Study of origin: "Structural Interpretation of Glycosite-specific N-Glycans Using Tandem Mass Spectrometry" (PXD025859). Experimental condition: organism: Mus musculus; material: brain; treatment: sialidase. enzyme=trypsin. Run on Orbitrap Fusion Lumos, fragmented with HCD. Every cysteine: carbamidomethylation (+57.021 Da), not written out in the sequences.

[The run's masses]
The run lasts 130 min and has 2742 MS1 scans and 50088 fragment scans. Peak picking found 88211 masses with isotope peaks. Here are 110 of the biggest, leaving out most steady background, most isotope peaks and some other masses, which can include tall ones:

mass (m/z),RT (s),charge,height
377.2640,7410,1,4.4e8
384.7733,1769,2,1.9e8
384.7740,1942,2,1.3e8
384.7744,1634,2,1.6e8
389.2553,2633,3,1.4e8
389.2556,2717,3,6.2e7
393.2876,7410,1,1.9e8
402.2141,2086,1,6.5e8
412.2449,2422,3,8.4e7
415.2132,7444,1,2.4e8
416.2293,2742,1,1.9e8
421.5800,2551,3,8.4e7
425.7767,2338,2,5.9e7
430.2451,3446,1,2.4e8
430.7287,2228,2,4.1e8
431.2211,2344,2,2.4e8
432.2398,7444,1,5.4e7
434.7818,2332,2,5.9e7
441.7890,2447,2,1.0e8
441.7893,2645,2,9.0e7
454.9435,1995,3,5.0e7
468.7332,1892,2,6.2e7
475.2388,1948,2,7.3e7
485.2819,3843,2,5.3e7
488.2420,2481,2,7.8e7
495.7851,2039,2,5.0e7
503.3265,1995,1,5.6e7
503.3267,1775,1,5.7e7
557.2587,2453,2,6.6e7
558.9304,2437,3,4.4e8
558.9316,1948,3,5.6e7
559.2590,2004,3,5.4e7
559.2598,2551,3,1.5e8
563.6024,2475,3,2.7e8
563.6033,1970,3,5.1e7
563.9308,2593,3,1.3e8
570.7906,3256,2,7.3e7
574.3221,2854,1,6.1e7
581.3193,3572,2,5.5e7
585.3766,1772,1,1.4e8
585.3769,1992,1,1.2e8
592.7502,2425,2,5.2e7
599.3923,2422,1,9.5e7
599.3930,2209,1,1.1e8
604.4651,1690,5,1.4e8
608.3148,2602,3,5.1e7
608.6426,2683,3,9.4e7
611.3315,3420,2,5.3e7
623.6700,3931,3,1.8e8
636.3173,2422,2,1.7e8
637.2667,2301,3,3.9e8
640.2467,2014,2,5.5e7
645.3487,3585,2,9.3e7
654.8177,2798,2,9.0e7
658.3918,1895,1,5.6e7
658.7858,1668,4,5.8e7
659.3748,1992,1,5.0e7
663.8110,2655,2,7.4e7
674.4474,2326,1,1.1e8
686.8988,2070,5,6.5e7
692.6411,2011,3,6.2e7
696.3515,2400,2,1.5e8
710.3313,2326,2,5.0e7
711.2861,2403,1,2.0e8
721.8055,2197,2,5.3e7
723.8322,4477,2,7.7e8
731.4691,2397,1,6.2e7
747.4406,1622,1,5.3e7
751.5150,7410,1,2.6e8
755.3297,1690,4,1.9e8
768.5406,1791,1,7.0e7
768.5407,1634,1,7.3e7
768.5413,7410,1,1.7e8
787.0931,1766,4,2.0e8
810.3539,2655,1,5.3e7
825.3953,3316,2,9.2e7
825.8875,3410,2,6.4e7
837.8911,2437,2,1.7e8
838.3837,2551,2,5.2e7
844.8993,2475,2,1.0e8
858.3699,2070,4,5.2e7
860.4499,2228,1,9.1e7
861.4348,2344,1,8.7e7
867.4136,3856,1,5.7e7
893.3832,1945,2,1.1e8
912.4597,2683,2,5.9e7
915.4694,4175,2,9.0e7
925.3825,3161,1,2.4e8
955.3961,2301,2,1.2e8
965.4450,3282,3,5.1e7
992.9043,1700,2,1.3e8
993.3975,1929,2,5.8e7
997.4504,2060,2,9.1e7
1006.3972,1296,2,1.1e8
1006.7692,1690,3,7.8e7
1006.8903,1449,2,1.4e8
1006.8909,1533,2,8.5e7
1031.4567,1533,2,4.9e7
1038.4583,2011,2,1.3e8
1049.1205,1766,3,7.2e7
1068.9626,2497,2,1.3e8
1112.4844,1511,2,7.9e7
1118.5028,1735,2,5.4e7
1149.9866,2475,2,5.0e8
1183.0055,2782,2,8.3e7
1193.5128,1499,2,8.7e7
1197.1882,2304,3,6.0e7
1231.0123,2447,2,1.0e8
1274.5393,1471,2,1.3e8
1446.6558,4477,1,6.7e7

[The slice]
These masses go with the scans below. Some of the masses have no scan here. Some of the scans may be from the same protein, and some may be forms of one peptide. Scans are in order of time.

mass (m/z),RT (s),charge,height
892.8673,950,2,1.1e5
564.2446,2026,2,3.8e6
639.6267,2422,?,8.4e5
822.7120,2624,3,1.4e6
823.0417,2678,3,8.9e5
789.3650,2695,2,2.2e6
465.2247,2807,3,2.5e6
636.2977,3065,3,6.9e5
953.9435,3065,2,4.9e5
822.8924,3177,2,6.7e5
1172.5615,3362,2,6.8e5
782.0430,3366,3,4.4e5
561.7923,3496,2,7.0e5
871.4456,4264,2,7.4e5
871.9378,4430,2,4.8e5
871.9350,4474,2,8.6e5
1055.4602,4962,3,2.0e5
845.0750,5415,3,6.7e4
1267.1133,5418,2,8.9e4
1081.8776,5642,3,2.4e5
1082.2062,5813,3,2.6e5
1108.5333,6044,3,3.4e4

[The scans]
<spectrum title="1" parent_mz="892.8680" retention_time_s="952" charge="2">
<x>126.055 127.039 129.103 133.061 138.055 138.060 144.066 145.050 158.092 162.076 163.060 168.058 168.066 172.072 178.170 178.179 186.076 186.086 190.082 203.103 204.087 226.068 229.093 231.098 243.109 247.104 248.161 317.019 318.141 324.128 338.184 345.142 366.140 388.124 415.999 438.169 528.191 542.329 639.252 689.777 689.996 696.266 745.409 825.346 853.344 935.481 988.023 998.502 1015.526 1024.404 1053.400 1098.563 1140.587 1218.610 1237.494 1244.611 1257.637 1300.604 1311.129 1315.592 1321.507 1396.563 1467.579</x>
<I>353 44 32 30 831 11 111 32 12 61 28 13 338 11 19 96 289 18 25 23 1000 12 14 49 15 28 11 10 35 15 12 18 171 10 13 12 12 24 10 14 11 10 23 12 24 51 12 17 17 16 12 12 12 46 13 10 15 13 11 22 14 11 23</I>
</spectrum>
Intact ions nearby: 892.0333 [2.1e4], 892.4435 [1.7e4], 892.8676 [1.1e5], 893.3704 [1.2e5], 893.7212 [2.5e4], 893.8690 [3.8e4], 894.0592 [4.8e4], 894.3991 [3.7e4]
Explained peaks: 133.061 y2, 190.082 y3, 247.104 y4, 318.141 y5, 231.098 b2, 345.142 b3, 853.344 b8, 1024.404 b11, 1467.579 b18, 172.072 y3-H2O, 229.093 y4-H2O, 1321.507 b16-H2O, 689.777 b17-H2O^2, 203.103 a2, 825.346 a8
Best match: TENAGDQHGGGGGGGSGAAGGGG (good)
From: Heterogeneous nuclear ribonucleoprotein L (Hnrnpl, Q8R081)

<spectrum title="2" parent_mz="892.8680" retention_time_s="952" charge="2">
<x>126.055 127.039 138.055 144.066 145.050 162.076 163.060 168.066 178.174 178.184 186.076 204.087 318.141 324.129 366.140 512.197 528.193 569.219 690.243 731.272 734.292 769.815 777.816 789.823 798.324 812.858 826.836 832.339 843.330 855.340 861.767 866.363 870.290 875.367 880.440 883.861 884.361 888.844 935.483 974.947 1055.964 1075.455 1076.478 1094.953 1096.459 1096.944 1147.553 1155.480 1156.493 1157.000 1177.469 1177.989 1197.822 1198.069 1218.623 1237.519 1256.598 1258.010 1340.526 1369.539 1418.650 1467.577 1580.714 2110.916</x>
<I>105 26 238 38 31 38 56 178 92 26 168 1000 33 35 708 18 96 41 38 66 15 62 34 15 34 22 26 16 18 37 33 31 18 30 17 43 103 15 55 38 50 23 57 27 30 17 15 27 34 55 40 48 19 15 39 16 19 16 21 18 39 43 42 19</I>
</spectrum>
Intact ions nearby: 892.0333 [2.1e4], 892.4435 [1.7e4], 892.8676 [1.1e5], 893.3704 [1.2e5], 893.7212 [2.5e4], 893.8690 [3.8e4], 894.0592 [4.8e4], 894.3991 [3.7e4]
Explained peaks: 318.141 y5, 875.367 y14, 1369.539 y19, 777.816 y21^2, 1467.577 b18, 734.292 b18^2, 769.815 b19^2, 798.324 b20^2, 826.836 b21^2, 855.340 b22^2, 1177.469 b14-H2O, 789.823 b20-NH3^2, 883.861 p-H2O^2, 884.361 p-NH3^2
Best match: TENAGDQHGGGGGGGSGAAGGGG (good)
From: Heterogeneous nuclear ribonucleoprotein L (Hnrnpl, Q8R081)

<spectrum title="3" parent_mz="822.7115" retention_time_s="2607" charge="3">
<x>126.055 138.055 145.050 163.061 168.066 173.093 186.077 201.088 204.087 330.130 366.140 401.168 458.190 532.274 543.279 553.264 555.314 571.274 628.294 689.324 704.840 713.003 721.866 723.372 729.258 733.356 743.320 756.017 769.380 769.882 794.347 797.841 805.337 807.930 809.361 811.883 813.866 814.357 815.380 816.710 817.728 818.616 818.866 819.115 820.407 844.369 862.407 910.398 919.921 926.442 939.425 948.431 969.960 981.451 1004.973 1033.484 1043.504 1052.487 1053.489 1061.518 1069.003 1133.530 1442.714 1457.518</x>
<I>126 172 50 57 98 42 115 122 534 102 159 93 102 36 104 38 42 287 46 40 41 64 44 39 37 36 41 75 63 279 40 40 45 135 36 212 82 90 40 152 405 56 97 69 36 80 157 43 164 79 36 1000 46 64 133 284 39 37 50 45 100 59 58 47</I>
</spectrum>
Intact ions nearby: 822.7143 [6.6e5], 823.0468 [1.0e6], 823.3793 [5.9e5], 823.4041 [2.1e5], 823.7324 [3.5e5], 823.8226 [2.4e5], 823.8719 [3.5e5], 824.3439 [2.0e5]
Explained peaks: 811.883 y15^2, 862.407 y16^2, 919.921 y17^2, 948.431 y18^2, 1004.973 y19^2, 1033.484 y20^2, 1069.003 y21^2, 713.003 y21^3, 1133.530 y22^2, 756.017 y22^3, 201.088 b2, 330.130 b3, 401.168 b4, 458.190 b5, 571.274 b6, 628.294 b7, 743.320 b8, 844.369 b9, 939.425 y18-H2O^2, 553.264 b6-H2O, 173.093 a2, 543.279 a6, 816.710 p-H2O^3
Best match: AEEAGIGDTPNQ(+0.98)EDQAAGHVTQAR (speculative); alternatively AEEAGIGDTPNQEDQAAGHVTQ(+0.98)AR (speculative); alternatively AEEAGIGDTPN(+0.98)QEDQAAGHVTQAR (speculative); alternatively AEEAGIGDTPNQEDQ(+0.98)AAGHVTQAR (speculative)
From: Isoform Tau-A of Microtubule-associated protein tau (Mapt, P10637-2) (or a close relative)

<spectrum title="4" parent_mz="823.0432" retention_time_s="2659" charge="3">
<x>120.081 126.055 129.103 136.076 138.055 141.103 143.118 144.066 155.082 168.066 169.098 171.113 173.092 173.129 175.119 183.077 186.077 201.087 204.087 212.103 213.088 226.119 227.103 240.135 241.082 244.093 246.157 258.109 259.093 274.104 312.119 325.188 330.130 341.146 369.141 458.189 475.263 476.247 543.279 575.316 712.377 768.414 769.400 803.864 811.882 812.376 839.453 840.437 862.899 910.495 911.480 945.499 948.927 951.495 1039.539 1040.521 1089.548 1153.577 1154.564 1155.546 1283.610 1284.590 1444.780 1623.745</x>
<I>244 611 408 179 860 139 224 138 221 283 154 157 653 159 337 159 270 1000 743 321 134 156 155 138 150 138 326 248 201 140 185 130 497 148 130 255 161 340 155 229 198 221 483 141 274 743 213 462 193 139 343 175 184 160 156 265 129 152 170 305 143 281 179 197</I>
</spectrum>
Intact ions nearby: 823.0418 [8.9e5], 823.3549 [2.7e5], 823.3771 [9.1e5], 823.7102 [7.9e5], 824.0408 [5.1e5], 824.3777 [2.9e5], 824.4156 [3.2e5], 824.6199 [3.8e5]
Explained peaks: 175.119 y1, 246.157 y2, 476.247 y4, 575.316 y5, 712.377 y6, 769.400 y7, 840.437 y8, 911.480 y9, 1040.521 y10, 1155.546 y11, 1284.590 y12, 1623.745 y15, 812.376 y15^2, 862.899 y16^2, 948.927 y18^2, 201.087 b2, 330.130 b3, 458.189 b5, 803.864 y15-NH3^2, 183.077 b2-H2O, 312.119 b3-H2O, 173.092 a2, 143.118 int GI-CO, 171.113 int GI, 212.103 int PN, 241.082 int EE-H2O, 258.109 int QE, 259.093 int EE, 274.104 int GDT
Best match: AEEAGIGDTPNQEDQ(+0.98)AAGHVTQ(+0.98)AR (tentative); alternatively AEEAGIGDTPNQ(+0.98)EDQAAGHVTQ(+0.98)AR (speculative); alternatively AEEAGIGDTPN(+0.98)QEDQAAGHVTQ(+0.98)AR (speculative)
From: Isoform Tau-A of Microtubule-associated protein tau (Mapt, P10637-2) (or a close relative)

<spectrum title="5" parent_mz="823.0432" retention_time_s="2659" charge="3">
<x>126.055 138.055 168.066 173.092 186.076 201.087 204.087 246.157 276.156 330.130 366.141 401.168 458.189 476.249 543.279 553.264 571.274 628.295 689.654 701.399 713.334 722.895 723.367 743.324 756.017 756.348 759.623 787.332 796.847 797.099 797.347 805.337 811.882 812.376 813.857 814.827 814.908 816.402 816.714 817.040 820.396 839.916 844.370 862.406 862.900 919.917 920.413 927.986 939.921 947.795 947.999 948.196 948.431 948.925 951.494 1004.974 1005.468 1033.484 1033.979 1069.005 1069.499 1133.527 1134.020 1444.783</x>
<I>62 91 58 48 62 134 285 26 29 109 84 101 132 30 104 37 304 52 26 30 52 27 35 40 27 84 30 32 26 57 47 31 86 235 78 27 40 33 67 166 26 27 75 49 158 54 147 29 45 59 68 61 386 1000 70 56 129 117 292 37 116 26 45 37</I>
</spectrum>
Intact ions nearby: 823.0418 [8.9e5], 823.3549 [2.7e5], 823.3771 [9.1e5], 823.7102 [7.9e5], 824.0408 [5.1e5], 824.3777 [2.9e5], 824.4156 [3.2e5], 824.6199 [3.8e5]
Explained peaks: 246.157 y2, 476.249 y4, 812.376 y15^2, 862.900 y16^2, 920.413 y17^2, 948.925 y18^2, 1005.468 y19^2, 1033.979 y20^2, 1069.499 y21^2, 713.334 y21^3, 1134.020 y22^2, 756.348 y22^3, 201.087 b2, 330.130 b3, 401.168 b4, 458.189 b5, 571.274 b6, 628.295 b7, 743.324 b8, 844.370 b9, 939.921 y18-H2O^2, 553.264 b6-H2O, 173.092 a2, 543.279 a6, 817.040 p-H2O^3
Best match: AEEAGIGDTPNQ(+0.98)EDQAAGHVTQ(+0.98)AR (speculative); alternatively AEEAGIGDTPNQEDQ(+0.98)AAGHVTQ(+0.98)AR (speculative); alternatively AEEAGIGDTPN(+0.98)QEDQAAGHVTQ(+0.98)AR (speculative)
From: Isoform Tau-A of Microtubule-associated protein tau (Mapt, P10637-2) (or a close relative), if the peptide is right

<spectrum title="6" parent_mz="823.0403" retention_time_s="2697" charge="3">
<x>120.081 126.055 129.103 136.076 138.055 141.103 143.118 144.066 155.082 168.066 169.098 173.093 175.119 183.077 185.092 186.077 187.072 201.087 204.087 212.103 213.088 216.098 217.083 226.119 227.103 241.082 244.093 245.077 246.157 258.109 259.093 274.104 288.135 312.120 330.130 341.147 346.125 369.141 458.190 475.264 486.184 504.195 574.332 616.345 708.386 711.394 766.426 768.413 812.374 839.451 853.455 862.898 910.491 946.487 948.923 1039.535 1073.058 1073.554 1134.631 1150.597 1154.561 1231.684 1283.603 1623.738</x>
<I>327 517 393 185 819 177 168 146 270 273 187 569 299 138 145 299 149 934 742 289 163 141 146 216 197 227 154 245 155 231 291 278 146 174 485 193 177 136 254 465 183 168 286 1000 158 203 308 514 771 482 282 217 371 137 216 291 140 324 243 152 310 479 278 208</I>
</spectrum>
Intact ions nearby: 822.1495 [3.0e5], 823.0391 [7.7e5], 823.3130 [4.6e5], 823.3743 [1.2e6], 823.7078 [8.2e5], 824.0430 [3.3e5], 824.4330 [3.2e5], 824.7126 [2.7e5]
Explained peaks: 175.119 y1, 246.157 y2, 475.264 y4, 574.332 y5, 711.394 y6, 768.413 y7, 839.451 y8, 910.491 y9, 1039.535 y10, 1154.561 y11, 1283.603 y12, 1623.738 y15, 812.374 y15^2, 862.898 y16^2, 948.923 y18^2, 201.087 b2, 330.130 b3, 458.190 b5, 183.077 b2-H2O, 312.120 b3-H2O, 173.093 a2, 258.109 int EAG, 274.104 int GDT, 341.147 int PNQ(+0.98)
Best match: AEEAGIGDTPNQ(+0.98)EDQ(+0.98)AAGHVTQAR (tentative); alternatively AEEAGIGDTPN(+0.98)QEDQ(+0.98)AAGHVTQAR (tentative)
From: Isoform Tau-A of Microtubule-associated protein tau (Mapt, P10637-2) (or a close relative)

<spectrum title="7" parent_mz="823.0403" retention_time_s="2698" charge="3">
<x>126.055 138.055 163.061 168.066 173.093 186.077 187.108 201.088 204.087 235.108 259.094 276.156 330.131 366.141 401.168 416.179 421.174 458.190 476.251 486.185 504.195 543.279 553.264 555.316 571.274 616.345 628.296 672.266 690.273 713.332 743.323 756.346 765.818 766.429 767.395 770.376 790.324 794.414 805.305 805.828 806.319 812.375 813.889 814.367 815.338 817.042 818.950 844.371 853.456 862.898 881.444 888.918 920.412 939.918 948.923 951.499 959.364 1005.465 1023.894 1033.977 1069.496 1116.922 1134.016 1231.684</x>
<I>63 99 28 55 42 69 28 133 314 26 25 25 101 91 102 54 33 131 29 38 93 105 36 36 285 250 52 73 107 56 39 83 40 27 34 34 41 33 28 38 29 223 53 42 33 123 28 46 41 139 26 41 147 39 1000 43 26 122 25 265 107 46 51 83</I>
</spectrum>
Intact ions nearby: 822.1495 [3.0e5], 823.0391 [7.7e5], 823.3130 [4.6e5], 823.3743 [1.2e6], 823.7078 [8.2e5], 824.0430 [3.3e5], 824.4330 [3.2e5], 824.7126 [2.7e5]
Explained peaks: 476.251 y4, 812.375 y15^2, 862.898 y16^2, 920.412 y17^2, 948.923 y18^2, 1005.465 y19^2, 1033.977 y20^2, 1069.496 y21^2, 713.332 y21^3, 1134.016 y22^2, 756.346 y22^3, 201.088 b2, 330.131 b3, 401.168 b4, 458.190 b5, 571.274 b6, 628.296 b7, 743.323 b8, 844.371 b9, 939.918 y18-H2O^2, 553.264 b6-H2O, 173.093 a2, 543.279 a6, 817.042 p-H2O^3, 259.094 int EE
Best match: AEEAGIGDTPNQ(+0.98)EDQAAGHVTQ(+0.98)AR (speculative); alternatively AEEAGIGDTPNQEDQ(+0.98)AAGHVTQ(+0.98)AR (speculative); alternatively AEEAGIGDTPN(+0.98)QEDQAAGHVTQ(+0.98)AR (speculative)
From: Isoform Tau-A of Microtubule-associated protein tau (Mapt, P10637-2) (or a close relative), if the peptide is right

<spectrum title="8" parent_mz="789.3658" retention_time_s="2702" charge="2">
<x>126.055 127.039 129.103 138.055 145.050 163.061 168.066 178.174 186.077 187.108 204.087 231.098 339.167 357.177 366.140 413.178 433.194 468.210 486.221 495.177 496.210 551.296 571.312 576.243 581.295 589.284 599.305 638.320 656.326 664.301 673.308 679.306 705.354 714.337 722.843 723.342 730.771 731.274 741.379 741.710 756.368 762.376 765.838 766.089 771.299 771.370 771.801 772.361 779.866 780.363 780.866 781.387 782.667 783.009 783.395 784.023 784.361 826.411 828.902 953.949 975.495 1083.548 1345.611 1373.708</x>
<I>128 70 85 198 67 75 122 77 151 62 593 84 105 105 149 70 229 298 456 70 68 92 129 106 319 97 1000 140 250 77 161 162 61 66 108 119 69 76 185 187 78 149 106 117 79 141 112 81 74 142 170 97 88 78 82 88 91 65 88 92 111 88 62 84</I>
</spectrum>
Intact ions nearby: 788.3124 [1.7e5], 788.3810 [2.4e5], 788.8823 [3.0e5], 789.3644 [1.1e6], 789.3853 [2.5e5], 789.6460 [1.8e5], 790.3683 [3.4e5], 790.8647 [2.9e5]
Explained peaks: 495.177 y4, 551.296 b5, 826.411 b8, 1083.548 b11, 1345.611 b13, 673.308 b13^2, 722.843 b14^2, 664.301 b13-H2O^2, 714.337 b14-NH3^2, 780.363 p-H2O^2, 723.342 b14^2+i, 780.866 p-H2O^2+i
Best match: HLSNVSSTGSIDM(+15.99)VD (fair)
From: Isoform Tau-A of Microtubule-associated protein tau (Mapt, P10637-2) (or a close relative), if the peptide is right

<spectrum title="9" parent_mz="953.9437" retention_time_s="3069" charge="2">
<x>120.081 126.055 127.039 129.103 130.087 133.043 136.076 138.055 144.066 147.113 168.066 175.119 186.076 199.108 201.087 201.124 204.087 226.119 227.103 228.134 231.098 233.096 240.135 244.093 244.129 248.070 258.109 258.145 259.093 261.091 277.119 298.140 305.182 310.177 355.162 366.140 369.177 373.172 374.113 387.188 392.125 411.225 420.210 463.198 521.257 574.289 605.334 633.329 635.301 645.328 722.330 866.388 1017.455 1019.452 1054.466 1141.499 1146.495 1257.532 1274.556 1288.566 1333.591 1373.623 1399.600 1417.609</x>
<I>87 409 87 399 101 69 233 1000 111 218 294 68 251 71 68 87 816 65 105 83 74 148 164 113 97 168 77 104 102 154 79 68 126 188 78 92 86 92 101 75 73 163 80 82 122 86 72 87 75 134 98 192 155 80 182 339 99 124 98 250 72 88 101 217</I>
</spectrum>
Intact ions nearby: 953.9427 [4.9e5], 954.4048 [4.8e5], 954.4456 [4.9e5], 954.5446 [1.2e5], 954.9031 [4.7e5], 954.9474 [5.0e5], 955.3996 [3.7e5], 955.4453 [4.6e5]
Explained peaks: 147.113 y1, 310.177 y2, 411.225 y3, 574.289 y4, 645.328 y5, 1017.455 y9, 1146.495 y10, 1274.556 y11, 1373.623 y12, 258.145 b2, 387.188 b3, 633.329 b5, 1333.591 b12, 129.103 y1-H2O, 130.087 y1-NH3, 1257.532 y11-NH3, 240.135 b2-H2O, 369.177 b3-H2O, 605.334 a5, 258.109 int EGA, 120.081 F immonium, 136.076 Y immonium
Best match: KEEFVQEGAQ(+0.98)DAYTYK (good)
From: Vesicular glutamate transporter 2 (Slc17a6, Q8BLE7)

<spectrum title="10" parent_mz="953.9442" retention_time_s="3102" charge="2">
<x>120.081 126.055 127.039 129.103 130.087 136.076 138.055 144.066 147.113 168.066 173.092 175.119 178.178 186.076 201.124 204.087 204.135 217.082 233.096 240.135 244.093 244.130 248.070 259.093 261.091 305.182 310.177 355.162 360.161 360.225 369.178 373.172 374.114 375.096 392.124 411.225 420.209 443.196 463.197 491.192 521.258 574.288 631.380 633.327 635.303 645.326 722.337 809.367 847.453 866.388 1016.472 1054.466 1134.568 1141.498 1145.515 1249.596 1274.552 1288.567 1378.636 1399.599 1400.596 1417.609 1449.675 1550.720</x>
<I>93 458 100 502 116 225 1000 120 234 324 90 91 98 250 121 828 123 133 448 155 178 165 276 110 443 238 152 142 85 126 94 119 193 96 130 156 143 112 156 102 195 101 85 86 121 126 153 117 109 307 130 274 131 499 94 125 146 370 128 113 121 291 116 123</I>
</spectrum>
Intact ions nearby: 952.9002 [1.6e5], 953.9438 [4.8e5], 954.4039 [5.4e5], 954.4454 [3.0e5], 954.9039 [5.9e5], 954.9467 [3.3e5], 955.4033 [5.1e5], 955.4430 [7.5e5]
The same precursor as scan 9. A modification may sit on another residue here, which would move the fragments between the two sites. Recurring here: scan 9's b5, y1, y2, y3, y4, y5 and y11.
Explained peaks: 147.113 y1, 310.177 y2, 411.225 y3, 574.288 y4, 645.326 y5, 1016.472 y9, 1145.515 y10, 1274.552 y11, 633.327 b5, 129.103 y1-H2O, 130.087 y1-NH3, 240.135 b2-H2O, 369.178 b3-H2O, 120.081 F immonium, 136.076 Y immonium
Best match: KEEFVQ(+0.98)EGAQDAYTYK (good)
From: Vesicular glutamate transporter 2 (Slc17a6, Q8BLE7)

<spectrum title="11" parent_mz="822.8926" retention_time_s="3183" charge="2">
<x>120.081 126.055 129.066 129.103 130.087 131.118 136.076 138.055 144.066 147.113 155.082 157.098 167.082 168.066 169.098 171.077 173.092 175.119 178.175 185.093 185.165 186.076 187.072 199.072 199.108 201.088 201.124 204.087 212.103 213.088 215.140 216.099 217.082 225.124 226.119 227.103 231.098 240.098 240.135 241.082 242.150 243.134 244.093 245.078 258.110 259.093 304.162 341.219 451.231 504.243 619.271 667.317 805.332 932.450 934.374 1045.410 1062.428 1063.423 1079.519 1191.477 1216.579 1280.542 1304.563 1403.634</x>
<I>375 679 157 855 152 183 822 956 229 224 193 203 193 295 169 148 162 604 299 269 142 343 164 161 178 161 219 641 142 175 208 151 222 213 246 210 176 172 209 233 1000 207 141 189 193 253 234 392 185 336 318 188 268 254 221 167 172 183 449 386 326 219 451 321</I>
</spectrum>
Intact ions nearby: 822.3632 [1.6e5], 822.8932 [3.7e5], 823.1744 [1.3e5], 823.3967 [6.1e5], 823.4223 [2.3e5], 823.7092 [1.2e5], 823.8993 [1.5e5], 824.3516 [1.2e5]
Explained peaks: 175.119 y1, 304.162 y2, 504.243 y4, 619.271 y5, 805.332 y7, 934.374 y8, 1062.428 y9, 1191.477 y10, 1304.563 y11, 1403.634 y12, 242.150 b2, 341.219 b3, 1045.410 y9-NH3, 225.124 b2-NH3, 1063.423 y9+i
Best match: IQVLQ(+0.98)QQ(+0.98)ADDAEER (fair); alternatively IQVLQQ(+0.98)Q(+0.98)ADDAEER (speculative)
From: Tropomyosin 3, related sequence 7 (Tpm3-rs7, D3Z2H9)

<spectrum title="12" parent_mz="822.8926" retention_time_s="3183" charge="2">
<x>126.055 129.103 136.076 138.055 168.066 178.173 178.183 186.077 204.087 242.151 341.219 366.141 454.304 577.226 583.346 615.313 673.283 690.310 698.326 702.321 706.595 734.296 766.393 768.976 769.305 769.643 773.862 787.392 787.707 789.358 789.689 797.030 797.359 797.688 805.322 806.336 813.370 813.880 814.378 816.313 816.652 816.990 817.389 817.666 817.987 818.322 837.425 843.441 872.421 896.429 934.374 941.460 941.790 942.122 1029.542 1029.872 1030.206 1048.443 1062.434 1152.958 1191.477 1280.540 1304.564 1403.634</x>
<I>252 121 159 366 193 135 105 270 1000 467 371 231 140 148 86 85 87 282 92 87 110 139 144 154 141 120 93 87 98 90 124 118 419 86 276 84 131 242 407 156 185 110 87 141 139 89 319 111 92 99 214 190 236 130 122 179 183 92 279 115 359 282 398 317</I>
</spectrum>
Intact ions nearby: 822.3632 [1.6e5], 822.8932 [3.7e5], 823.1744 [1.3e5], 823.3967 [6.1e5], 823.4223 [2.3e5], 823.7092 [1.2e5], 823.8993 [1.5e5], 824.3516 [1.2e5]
Explained peaks: 734.296 y6, 934.374 y8, 1062.434 y9, 1191.477 y10, 1304.564 y11, 1403.634 y12, 702.321 y12^2, 242.151 b2, 341.219 b3, 454.304 b4, 583.346 b5, 813.880 p-H2O^2, 814.378 p-NH3^2
Best match: IQVLQ(+0.98)QQ(+0.98)ADDAEER (firm)
From: Tropomyosin 3, related sequence 7 (Tpm3-rs7, D3Z2H9)

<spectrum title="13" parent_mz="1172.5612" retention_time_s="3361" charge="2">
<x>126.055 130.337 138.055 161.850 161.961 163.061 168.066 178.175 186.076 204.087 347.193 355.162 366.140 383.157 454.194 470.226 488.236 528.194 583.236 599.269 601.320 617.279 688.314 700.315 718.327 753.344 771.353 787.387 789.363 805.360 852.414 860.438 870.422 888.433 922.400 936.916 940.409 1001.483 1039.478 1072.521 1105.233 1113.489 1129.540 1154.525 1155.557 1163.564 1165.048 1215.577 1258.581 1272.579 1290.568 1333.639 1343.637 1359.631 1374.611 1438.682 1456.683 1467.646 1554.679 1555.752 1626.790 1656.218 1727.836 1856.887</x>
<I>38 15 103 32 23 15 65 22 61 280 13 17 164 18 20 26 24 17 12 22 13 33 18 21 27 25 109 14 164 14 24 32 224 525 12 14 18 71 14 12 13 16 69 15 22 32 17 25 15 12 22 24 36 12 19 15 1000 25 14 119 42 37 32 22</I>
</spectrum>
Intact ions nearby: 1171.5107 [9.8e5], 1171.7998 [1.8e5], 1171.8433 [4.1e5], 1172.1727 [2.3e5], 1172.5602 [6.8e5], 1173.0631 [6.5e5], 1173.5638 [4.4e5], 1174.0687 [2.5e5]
Explained peaks: 347.193 y3, 805.360 y7, 1001.483 y9, 1072.521 y10, 1129.540 y11, 1258.581 y12, 1359.631 y13, 1456.683 y14, 1555.752 y15, 1626.790 y16, 1727.836 y17, 1856.887 y18, 488.236 b5, 617.279 b6, 718.327 b7, 789.363 b8, 888.433 b9, 1215.577 b12, 1343.637 b14, 1438.682 y14-H2O, 470.226 b5-H2O, 599.269 b6-H2O, 700.315 b7-H2O, 771.353 b8-H2O, 870.422 b9-H2O, 860.438 a9, 355.162 int EGAP
Best match: TGETVETAVPTEGAPVEEAEAEK (firm)
From: Amphiphysin (Amph, Q7TQF7)

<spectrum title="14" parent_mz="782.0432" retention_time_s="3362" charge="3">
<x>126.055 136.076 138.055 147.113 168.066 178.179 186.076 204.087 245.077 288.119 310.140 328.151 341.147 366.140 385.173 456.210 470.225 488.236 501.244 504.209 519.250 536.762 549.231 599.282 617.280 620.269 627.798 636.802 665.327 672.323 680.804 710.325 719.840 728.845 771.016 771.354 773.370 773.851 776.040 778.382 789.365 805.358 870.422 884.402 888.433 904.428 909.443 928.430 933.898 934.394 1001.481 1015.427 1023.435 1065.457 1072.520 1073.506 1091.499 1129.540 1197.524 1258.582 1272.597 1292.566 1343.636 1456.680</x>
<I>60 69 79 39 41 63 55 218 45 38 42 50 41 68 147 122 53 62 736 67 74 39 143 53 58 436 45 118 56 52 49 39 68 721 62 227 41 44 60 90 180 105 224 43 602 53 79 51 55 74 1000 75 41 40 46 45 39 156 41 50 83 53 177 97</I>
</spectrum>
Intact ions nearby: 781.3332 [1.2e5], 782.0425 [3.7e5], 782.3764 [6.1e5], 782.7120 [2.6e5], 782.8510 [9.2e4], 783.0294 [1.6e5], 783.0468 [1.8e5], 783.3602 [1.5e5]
Same neutral mass as scan 13, in a different charge state and at about the same time. Shared peaks include scan 13's b9, b14, y7, y9, y10, y11, y12 and y14.
Explained peaks: 147.113 y1, 805.358 y7, 904.428 y8, 1001.481 y9, 501.244 y9^2, 1072.520 y10, 536.762 y10^2, 1129.540 y11, 1258.582 y12, 1456.680 y14, 728.845 y14^2, 778.382 y15^2, 288.119 b3, 488.236 b5, 617.280 b6, 789.365 b8, 888.433 b9, 1272.597 b13, 1343.636 b14, 719.840 y14-H2O^2, 470.225 b5-H2O, 771.354 b8-H2O, 870.422 b9-H2O, 776.040 p-H2O^3, 310.140 int PTE-H2O, 328.151 int PTE, 385.173 int PTEG, 456.210 int PTEGA
Best match: TGETVETAVPTEGAPVEEAEAEK (firm)
From: Amphiphysin (Amph, Q7TQF7)

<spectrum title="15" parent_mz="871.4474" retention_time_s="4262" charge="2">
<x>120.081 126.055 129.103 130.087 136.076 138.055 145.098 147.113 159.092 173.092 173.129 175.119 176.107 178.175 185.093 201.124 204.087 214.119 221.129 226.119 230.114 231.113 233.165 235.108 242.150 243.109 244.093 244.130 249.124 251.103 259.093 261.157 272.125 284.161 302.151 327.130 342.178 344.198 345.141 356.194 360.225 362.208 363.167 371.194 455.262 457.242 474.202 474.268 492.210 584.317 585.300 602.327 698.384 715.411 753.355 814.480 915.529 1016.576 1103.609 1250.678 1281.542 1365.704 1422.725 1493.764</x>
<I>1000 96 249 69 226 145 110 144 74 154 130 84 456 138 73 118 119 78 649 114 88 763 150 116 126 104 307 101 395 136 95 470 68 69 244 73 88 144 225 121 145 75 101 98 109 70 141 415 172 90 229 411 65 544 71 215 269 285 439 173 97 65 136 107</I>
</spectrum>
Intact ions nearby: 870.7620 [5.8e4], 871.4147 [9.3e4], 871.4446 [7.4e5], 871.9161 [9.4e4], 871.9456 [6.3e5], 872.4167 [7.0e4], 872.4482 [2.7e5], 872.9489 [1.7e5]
Explained peaks: 147.113 y1, 261.157 y2, 360.225 y3, 474.268 y4, 602.327 y5, 715.411 y6, 814.480 y7, 915.529 y8, 1016.576 y9, 1103.609 y10, 1250.678 y11, 1365.704 y12, 1422.725 y13, 1493.764 y14, 249.124 b2, 492.210 b5, 129.103 y1-H2O, 130.087 y1-NH3, 244.130 y2-NH3, 457.242 y4-NH3, 585.300 y5-NH3, 698.384 y6-NH3, 231.113 b2-H2O, 302.151 b3-H2O, 474.202 b5-H2O, 221.129 a2, 145.098 int TA-CO, 173.092 int TA, 173.129 int TV-CO, 201.124 int TV, 214.119 int NV, 230.114 int TAG, 235.108 int FS, 242.150 int IQ, 243.109 int QN, 244.093 int AGD, 342.178 int QNV, 345.141 int TAGD, 356.194 int IQN, 455.262 int VIQN, 120.081 F immonium
Best match: FTAGDFSTTVIQNVNK (firm)
From: V-type proton ATPase subunit D (Atp6v1d, P57746)

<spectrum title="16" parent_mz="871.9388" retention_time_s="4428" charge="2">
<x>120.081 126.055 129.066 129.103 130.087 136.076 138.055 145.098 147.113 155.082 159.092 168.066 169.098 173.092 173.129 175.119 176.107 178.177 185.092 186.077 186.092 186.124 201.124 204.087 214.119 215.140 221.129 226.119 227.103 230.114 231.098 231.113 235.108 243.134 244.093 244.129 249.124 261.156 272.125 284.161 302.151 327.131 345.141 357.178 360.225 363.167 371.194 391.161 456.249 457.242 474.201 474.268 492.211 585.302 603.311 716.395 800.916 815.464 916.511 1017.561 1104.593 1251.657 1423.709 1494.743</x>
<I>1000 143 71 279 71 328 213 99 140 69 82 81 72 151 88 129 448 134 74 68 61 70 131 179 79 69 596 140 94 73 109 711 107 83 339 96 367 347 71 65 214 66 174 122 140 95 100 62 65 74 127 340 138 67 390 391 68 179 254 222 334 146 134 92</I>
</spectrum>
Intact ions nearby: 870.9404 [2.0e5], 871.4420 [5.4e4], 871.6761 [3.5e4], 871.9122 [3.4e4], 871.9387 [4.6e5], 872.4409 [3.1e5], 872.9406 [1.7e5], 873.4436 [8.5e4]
Against scan 15, this peptide measures about 0.98 Da heavier. The peaks in common include scan 15's b2, b5, y1, y2, y3 and y4. Shifted by that mass: scan 15's y5 to 603.311, y6 to 716.395, y7 to 815.464, y8 to 916.511, y9 to 1017.561.
Explained peaks: 147.113 y1, 261.156 y2, 360.225 y3, 474.268 y4, 603.311 y5, 716.395 y6, 815.464 y7, 916.511 y8, 1017.561 y9, 1104.593 y10, 1251.657 y11, 1423.709 y13, 1494.743 y14, 249.124 b2, 492.211 b5, 129.103 y1-H2O, 130.087 y1-NH3, 244.129 y2-NH3, 457.242 y4-NH3, 231.113 b2-H2O, 302.151 b3-H2O, 474.201 b5-H2O, 221.129 a2, 129.066 int AG, 145.098 int TA-CO, 155.082 int TA-H2O, 173.092 int TA, 173.129 int TV-CO, 186.124 int NV-CO, 201.124 int TV, 214.119 int NV, 215.140 int IQ(+0.98)-CO, 230.114 int TAG, 235.108 int FS, 243.134 int IQ(+0.98), 244.093 int Q(+0.98)N, 345.141 int TAGD, 357.178 int IQ(+0.98)N, 391.161 int AGDF, 456.249 int VIQ(+0.98)N, 120.081 F immonium
Best match: FTAGDFSTTVIQ(+0.98)NVNK (firm)
From: V-type proton ATPase subunit D (Atp6v1d, P57746)

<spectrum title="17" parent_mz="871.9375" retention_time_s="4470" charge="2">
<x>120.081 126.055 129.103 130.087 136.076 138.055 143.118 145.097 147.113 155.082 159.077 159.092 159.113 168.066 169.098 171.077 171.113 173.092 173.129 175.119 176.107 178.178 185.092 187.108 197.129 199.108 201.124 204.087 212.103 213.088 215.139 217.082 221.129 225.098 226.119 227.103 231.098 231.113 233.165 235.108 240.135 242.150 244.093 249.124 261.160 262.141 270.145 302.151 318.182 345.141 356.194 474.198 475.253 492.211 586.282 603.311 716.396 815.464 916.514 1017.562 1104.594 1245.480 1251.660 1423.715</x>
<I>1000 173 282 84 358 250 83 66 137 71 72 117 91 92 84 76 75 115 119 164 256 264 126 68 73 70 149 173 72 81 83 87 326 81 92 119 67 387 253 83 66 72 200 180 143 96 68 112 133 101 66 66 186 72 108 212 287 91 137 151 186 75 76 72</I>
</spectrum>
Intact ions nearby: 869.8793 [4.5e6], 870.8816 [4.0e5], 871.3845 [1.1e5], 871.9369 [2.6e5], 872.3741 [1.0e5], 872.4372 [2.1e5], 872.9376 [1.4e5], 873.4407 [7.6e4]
The same precursor as scan 16. A modification may sit on another residue here, which would move the fragments between the two sites. The peaks in common include scan 16's y5, y6, y7, y8, y9, y10, y11 and y13.
Explained peaks: 147.113 y1, 262.141 y2, 475.253 y4, 603.311 y5, 716.396 y6, 815.464 y7, 916.514 y8, 1017.562 y9, 1104.594 y10, 1251.660 y11, 1423.715 y13, 249.124 b2, 492.211 b5, 129.103 y1-H2O, 130.087 y1-NH3, 586.282 y5-NH3, 231.113 b2-H2O, 302.151 b3-H2O, 474.198 b5-H2O, 221.129 a2, 145.097 int TA-CO, 155.082 int TA-H2O, 173.092 int TA, 173.129 int TV-CO, 201.124 int TV, 235.108 int FS, 242.150 int IQ, 244.093 int AGD, 345.141 int TAGD, 356.194 int IQN, 120.081 F immonium
Best match: FTAGDFSTTVIQNVN(+0.98)K (good); alternatively FTAGDFSTTVIQN(+0.98)VNK (speculative)
From: V-type proton ATPase subunit D (Atp6v1d, P57746)

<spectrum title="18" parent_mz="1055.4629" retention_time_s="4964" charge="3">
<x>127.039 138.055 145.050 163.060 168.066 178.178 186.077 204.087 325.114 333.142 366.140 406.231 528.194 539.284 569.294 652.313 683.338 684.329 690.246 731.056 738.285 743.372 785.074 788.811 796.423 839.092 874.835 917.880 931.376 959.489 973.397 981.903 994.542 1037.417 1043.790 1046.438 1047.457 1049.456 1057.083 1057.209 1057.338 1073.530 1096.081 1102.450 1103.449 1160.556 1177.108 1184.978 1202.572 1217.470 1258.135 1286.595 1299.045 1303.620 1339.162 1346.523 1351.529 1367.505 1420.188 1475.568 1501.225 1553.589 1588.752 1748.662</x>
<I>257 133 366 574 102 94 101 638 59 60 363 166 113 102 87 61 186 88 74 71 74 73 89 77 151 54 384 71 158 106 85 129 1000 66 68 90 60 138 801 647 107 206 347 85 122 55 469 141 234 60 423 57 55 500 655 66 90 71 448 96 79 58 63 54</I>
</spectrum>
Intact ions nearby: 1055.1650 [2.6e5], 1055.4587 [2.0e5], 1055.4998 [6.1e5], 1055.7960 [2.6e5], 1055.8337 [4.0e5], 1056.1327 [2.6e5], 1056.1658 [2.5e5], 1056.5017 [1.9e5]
Explained peaks: -
Best match: no confident match

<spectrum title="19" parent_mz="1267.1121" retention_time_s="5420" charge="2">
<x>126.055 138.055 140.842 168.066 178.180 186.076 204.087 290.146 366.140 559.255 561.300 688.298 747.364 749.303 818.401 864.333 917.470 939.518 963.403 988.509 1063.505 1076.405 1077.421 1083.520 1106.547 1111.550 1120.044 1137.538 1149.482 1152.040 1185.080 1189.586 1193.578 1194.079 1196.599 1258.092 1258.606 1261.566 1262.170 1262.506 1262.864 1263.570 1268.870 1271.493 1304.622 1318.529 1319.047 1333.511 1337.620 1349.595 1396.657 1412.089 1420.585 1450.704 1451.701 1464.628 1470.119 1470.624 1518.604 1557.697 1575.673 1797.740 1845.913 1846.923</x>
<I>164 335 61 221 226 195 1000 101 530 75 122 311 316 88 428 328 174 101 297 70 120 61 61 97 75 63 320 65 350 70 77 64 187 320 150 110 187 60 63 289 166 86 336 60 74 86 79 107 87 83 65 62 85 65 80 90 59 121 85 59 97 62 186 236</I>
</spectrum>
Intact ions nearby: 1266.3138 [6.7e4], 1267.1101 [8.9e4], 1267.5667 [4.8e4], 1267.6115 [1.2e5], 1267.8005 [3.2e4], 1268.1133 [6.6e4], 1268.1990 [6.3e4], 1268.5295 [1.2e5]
Explained peaks: 1137.538 y9, 1337.620 y11, 1450.704 y12, 1845.913 y16, 559.255 b6, 688.298 b7, 1083.520 b11, 1196.599 b12, 1063.505 b20^2, 1120.044 b21^2, 1193.578 b22^2, 747.364 y6-H2O, 818.401 b16-H2O^2, 1258.092 p-H2O^2, 1194.079 b22^2+i, 1451.701 y12+i, 1846.923 y16+i
Best match: AAGEVMEPANLLAEEKDEDLLFE (good)
From: V-type proton ATPase subunit D (Atp6v1d, P57746)

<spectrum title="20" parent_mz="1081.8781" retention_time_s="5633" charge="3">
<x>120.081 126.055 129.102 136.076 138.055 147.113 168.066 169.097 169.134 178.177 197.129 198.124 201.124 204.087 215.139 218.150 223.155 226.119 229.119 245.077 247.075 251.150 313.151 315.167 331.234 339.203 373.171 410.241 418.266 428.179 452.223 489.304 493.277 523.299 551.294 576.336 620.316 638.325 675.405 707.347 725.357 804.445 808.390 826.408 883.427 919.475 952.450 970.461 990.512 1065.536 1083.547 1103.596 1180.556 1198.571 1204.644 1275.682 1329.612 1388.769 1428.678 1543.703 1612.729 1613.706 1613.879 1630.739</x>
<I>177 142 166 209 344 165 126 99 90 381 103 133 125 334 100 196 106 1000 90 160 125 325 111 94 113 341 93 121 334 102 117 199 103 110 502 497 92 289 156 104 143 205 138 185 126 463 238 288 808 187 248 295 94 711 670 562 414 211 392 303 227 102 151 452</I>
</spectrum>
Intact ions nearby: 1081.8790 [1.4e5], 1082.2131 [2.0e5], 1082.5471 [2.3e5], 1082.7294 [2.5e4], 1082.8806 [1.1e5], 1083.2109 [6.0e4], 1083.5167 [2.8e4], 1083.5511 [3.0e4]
Explained peaks: 147.113 y1, 218.150 y2, 331.234 y3, 418.266 y4, 489.304 y5, 576.336 y6, 675.405 y7, 804.445 y8, 919.475 y9, 990.512 y10, 1103.596 y11, 1204.644 y12, 1275.682 y13, 1388.769 y14, 1613.879 y16, 251.150 b2, 452.223 b4, 551.294 b5, 638.325 b6, 725.357 b7, 826.408 b8, 883.427 b9, 970.461 b10, 1083.547 b11, 1198.571 b12, 1329.612 b13, 1428.678 b14, 1543.703 b15, 1630.739 b16, 129.102 y1-H2O, 201.124 y2-NH3, 620.316 b6-H2O, 707.347 b7-H2O, 808.390 b8-H2O, 952.450 b10-H2O, 1065.536 b11-H2O, 1180.556 b12-H2O, 1612.729 b16-H2O, 1613.706 b16-NH3, 223.155 a2, 523.299 a5, 197.129 int TL-H2O, 198.124 int PQ-CO, 215.139 int TL, 226.119 int PQ, 229.119 int ID, 245.077 int DE, 247.075 int DM, 313.151 int SPQ, 315.167 int LSN, 339.203 int PQL, 373.171 int GSID, 410.241 int PQLA, 428.179 int DSPQ
Best match: HLSNVSSTGSIDMVDSPQLATLADEVSASLAK (firm)
From: Isoform Tau-A of Microtubule-associated protein tau (Mapt, P10637-2) (or a close relative)

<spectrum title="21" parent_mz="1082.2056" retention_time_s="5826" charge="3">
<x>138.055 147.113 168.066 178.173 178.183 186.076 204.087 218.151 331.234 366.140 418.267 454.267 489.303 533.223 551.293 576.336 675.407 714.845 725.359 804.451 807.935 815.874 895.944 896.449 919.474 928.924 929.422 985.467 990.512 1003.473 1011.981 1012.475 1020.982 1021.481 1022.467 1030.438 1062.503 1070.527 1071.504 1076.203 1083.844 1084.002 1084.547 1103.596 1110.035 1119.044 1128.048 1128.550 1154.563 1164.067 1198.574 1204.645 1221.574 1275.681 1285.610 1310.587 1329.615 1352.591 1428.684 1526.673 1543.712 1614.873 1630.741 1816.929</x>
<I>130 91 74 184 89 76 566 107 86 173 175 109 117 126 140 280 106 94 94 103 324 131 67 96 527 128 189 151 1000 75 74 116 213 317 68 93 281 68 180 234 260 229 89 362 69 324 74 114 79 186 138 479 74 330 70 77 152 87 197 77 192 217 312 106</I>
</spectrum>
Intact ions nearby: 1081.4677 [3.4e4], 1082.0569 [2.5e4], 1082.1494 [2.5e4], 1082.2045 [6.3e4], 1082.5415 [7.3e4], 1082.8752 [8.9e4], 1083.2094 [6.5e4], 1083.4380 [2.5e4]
Against scan 20, the neutral mass is about 0.98 Da heavier. Shared peaks include that scan's y6, y7, y8, y9, y10, y11, y12 and y13. Moved by the same mass: scan 20's y16 to 1614.873.
Explained peaks: 147.113 y1, 218.151 y2, 331.234 y3, 418.267 y4, 489.303 y5, 576.336 y6, 675.407 y7, 804.451 y8, 919.474 y9, 990.512 y10, 1103.596 y11, 1204.645 y12, 1275.681 y13, 1614.873 y16, 807.935 y16^2, 1816.929 y18, 551.293 b5, 725.359 b7, 1198.574 b12, 1329.615 b13, 1428.684 b14, 714.845 b14^2, 1543.712 b15, 1630.741 b16, 815.874 b16^2, 928.924 b18^2, 985.467 b19^2, 1020.982 b20^2, 1071.504 b21^2, 1128.048 b22^2, 1285.610 b25^2, 1526.673 b15-NH3, 1011.981 b20-H2O^2, 1012.475 b20-NH3^2, 1062.503 b21-H2O^2, 1119.044 b22-H2O^2, 1154.563 b23-H2O^2, 1076.203 p-H2O^3, 929.422 b18^2+i, 1021.481 b20^2+i, 1128.550 b22^2+i
Best match: HLSNVSSTGSIDMVDSPQ(+0.98)LATLADEVSASLAK (good)
From: Isoform Tau-A of Microtubule-associated protein tau (Mapt, P10637-2) (or a close relative)

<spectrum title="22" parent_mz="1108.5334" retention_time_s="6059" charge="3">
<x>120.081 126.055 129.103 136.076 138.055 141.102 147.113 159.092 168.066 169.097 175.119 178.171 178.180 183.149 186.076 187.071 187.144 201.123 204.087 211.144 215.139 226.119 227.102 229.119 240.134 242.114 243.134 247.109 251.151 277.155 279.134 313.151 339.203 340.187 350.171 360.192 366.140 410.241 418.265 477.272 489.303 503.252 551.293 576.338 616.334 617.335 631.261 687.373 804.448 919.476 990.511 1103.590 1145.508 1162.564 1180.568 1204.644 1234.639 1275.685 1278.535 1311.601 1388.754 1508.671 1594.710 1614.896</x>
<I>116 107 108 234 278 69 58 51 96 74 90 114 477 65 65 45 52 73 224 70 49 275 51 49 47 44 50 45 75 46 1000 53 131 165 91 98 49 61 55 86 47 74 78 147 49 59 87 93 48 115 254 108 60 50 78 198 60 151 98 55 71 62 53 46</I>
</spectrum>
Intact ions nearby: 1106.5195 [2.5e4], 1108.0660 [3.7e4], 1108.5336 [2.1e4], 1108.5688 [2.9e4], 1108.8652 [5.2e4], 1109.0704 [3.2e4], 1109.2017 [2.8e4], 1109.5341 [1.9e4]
Explained peaks: 147.113 y1, 418.265 y4, 489.303 y5, 576.338 y6, 804.448 y8, 919.476 y9, 990.511 y10, 1103.590 y11, 1204.644 y12, 1275.685 y13, 1388.754 y14, 251.151 b2, 551.293 b5, 1278.535 b12, 129.103 y1-H2O, 201.123 y2-NH3, 1145.508 b11-H2O, 1180.568 b12-H3PO4, 631.261 b12-NH3^2, 1311.601 b13-H3PO4, 313.151 int SPQ, 339.203 int PQL, 410.241 int PQLA
Best match: HLSNVS(+79.97)STGSIDMVDSPQLATLADEVSASLAK (speculative); alternatively HLS(+79.97)NVSSTGSIDMVDSPQLATLADEVSASLAK (speculative); alternatively HLSNVSS(+79.97)TGSIDMVDSPQLATLADEVSASLAK (speculative); alternatively HLSNVSST(+79.97)GSIDMVDSPQLATLADEVSASLAK (speculative)
From: Isoform Tau-A of Microtubule-associated protein tau (Mapt, P10637-2) (or a close relative)

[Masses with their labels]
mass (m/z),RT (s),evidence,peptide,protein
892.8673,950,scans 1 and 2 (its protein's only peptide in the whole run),TENAGDQHGGGGGGGSGAAGGGG,Hnrnpl (rests on one peptide)
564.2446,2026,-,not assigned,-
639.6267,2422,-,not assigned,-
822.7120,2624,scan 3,AEEAGIGDTPNQ(+0.98)EDQAAGHVTQAR (site uncertain),Mapt (or a close relative)
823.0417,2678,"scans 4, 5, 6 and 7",AEEAGIGDTPNQEDQ(+0.98)AAGHVTQ(+0.98)AR (site uncertain),Mapt (or a close relative)
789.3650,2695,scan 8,HLSNVSSTGSIDM(+15.99)VD (uncertain),"Mapt (or a close relative), if the peptide is right"
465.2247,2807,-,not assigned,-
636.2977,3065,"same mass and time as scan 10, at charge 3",KEEFVQ(+0.98)EGAQDAYTYK,Slc17a6
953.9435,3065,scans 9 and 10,KEEFVQEGAQ(+0.98)DAYTYK,Slc17a6
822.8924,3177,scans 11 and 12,IQVLQ(+0.98)QQ(+0.98)ADDAEER,Tpm3-rs7
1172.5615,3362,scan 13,TGETVETAVPTEGAPVEEAEAEK,Amph
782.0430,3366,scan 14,TGETVETAVPTEGAPVEEAEAEK,Amph
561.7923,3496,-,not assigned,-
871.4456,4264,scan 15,FTAGDFSTTVIQNVNK,Atp6v1d
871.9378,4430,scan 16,FTAGDFSTTVIQ(+0.98)NVNK,Atp6v1d
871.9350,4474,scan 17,FTAGDFSTTVIQNVN(+0.98)K (site uncertain),Atp6v1d
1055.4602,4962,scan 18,not assigned,-
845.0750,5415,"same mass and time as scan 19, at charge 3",AAGEVMEPANLLAEEKDEDLLFE,Atp6v1d
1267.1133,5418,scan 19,AAGEVMEPANLLAEEKDEDLLFE,Atp6v1d
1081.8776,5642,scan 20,HLSNVSSTGSIDMVDSPQLATLADEVSASLAK,Mapt (or a close relative)
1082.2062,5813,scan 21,HLSNVSSTGSIDMVDSPQ(+0.98)LATLADEVSASLAK,Mapt (or a close relative)
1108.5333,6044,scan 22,HLSNVS(+79.97)STGSIDMVDSPQLATLADEVSASLAK (site uncertain),Mapt (or a close relative)

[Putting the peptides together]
- Scans 3, 4, 6, 20, 21 and 22: 2 peptides of Isoform Tau-A of Microtubule-associated protein tau (Mapt, P10637-2). These scans cover residues 92-115 and 396-427 of its 430 residues. Each could also come from a close relative. Scans 5, 7 and 8 may belong here too.
- Scans 15, 16, 17 and 19: 2 peptides of V-type proton ATPase subunit D (Atp6v1d, P57746). These scans cover residues 74-89 and 225-247 of its 247 residues.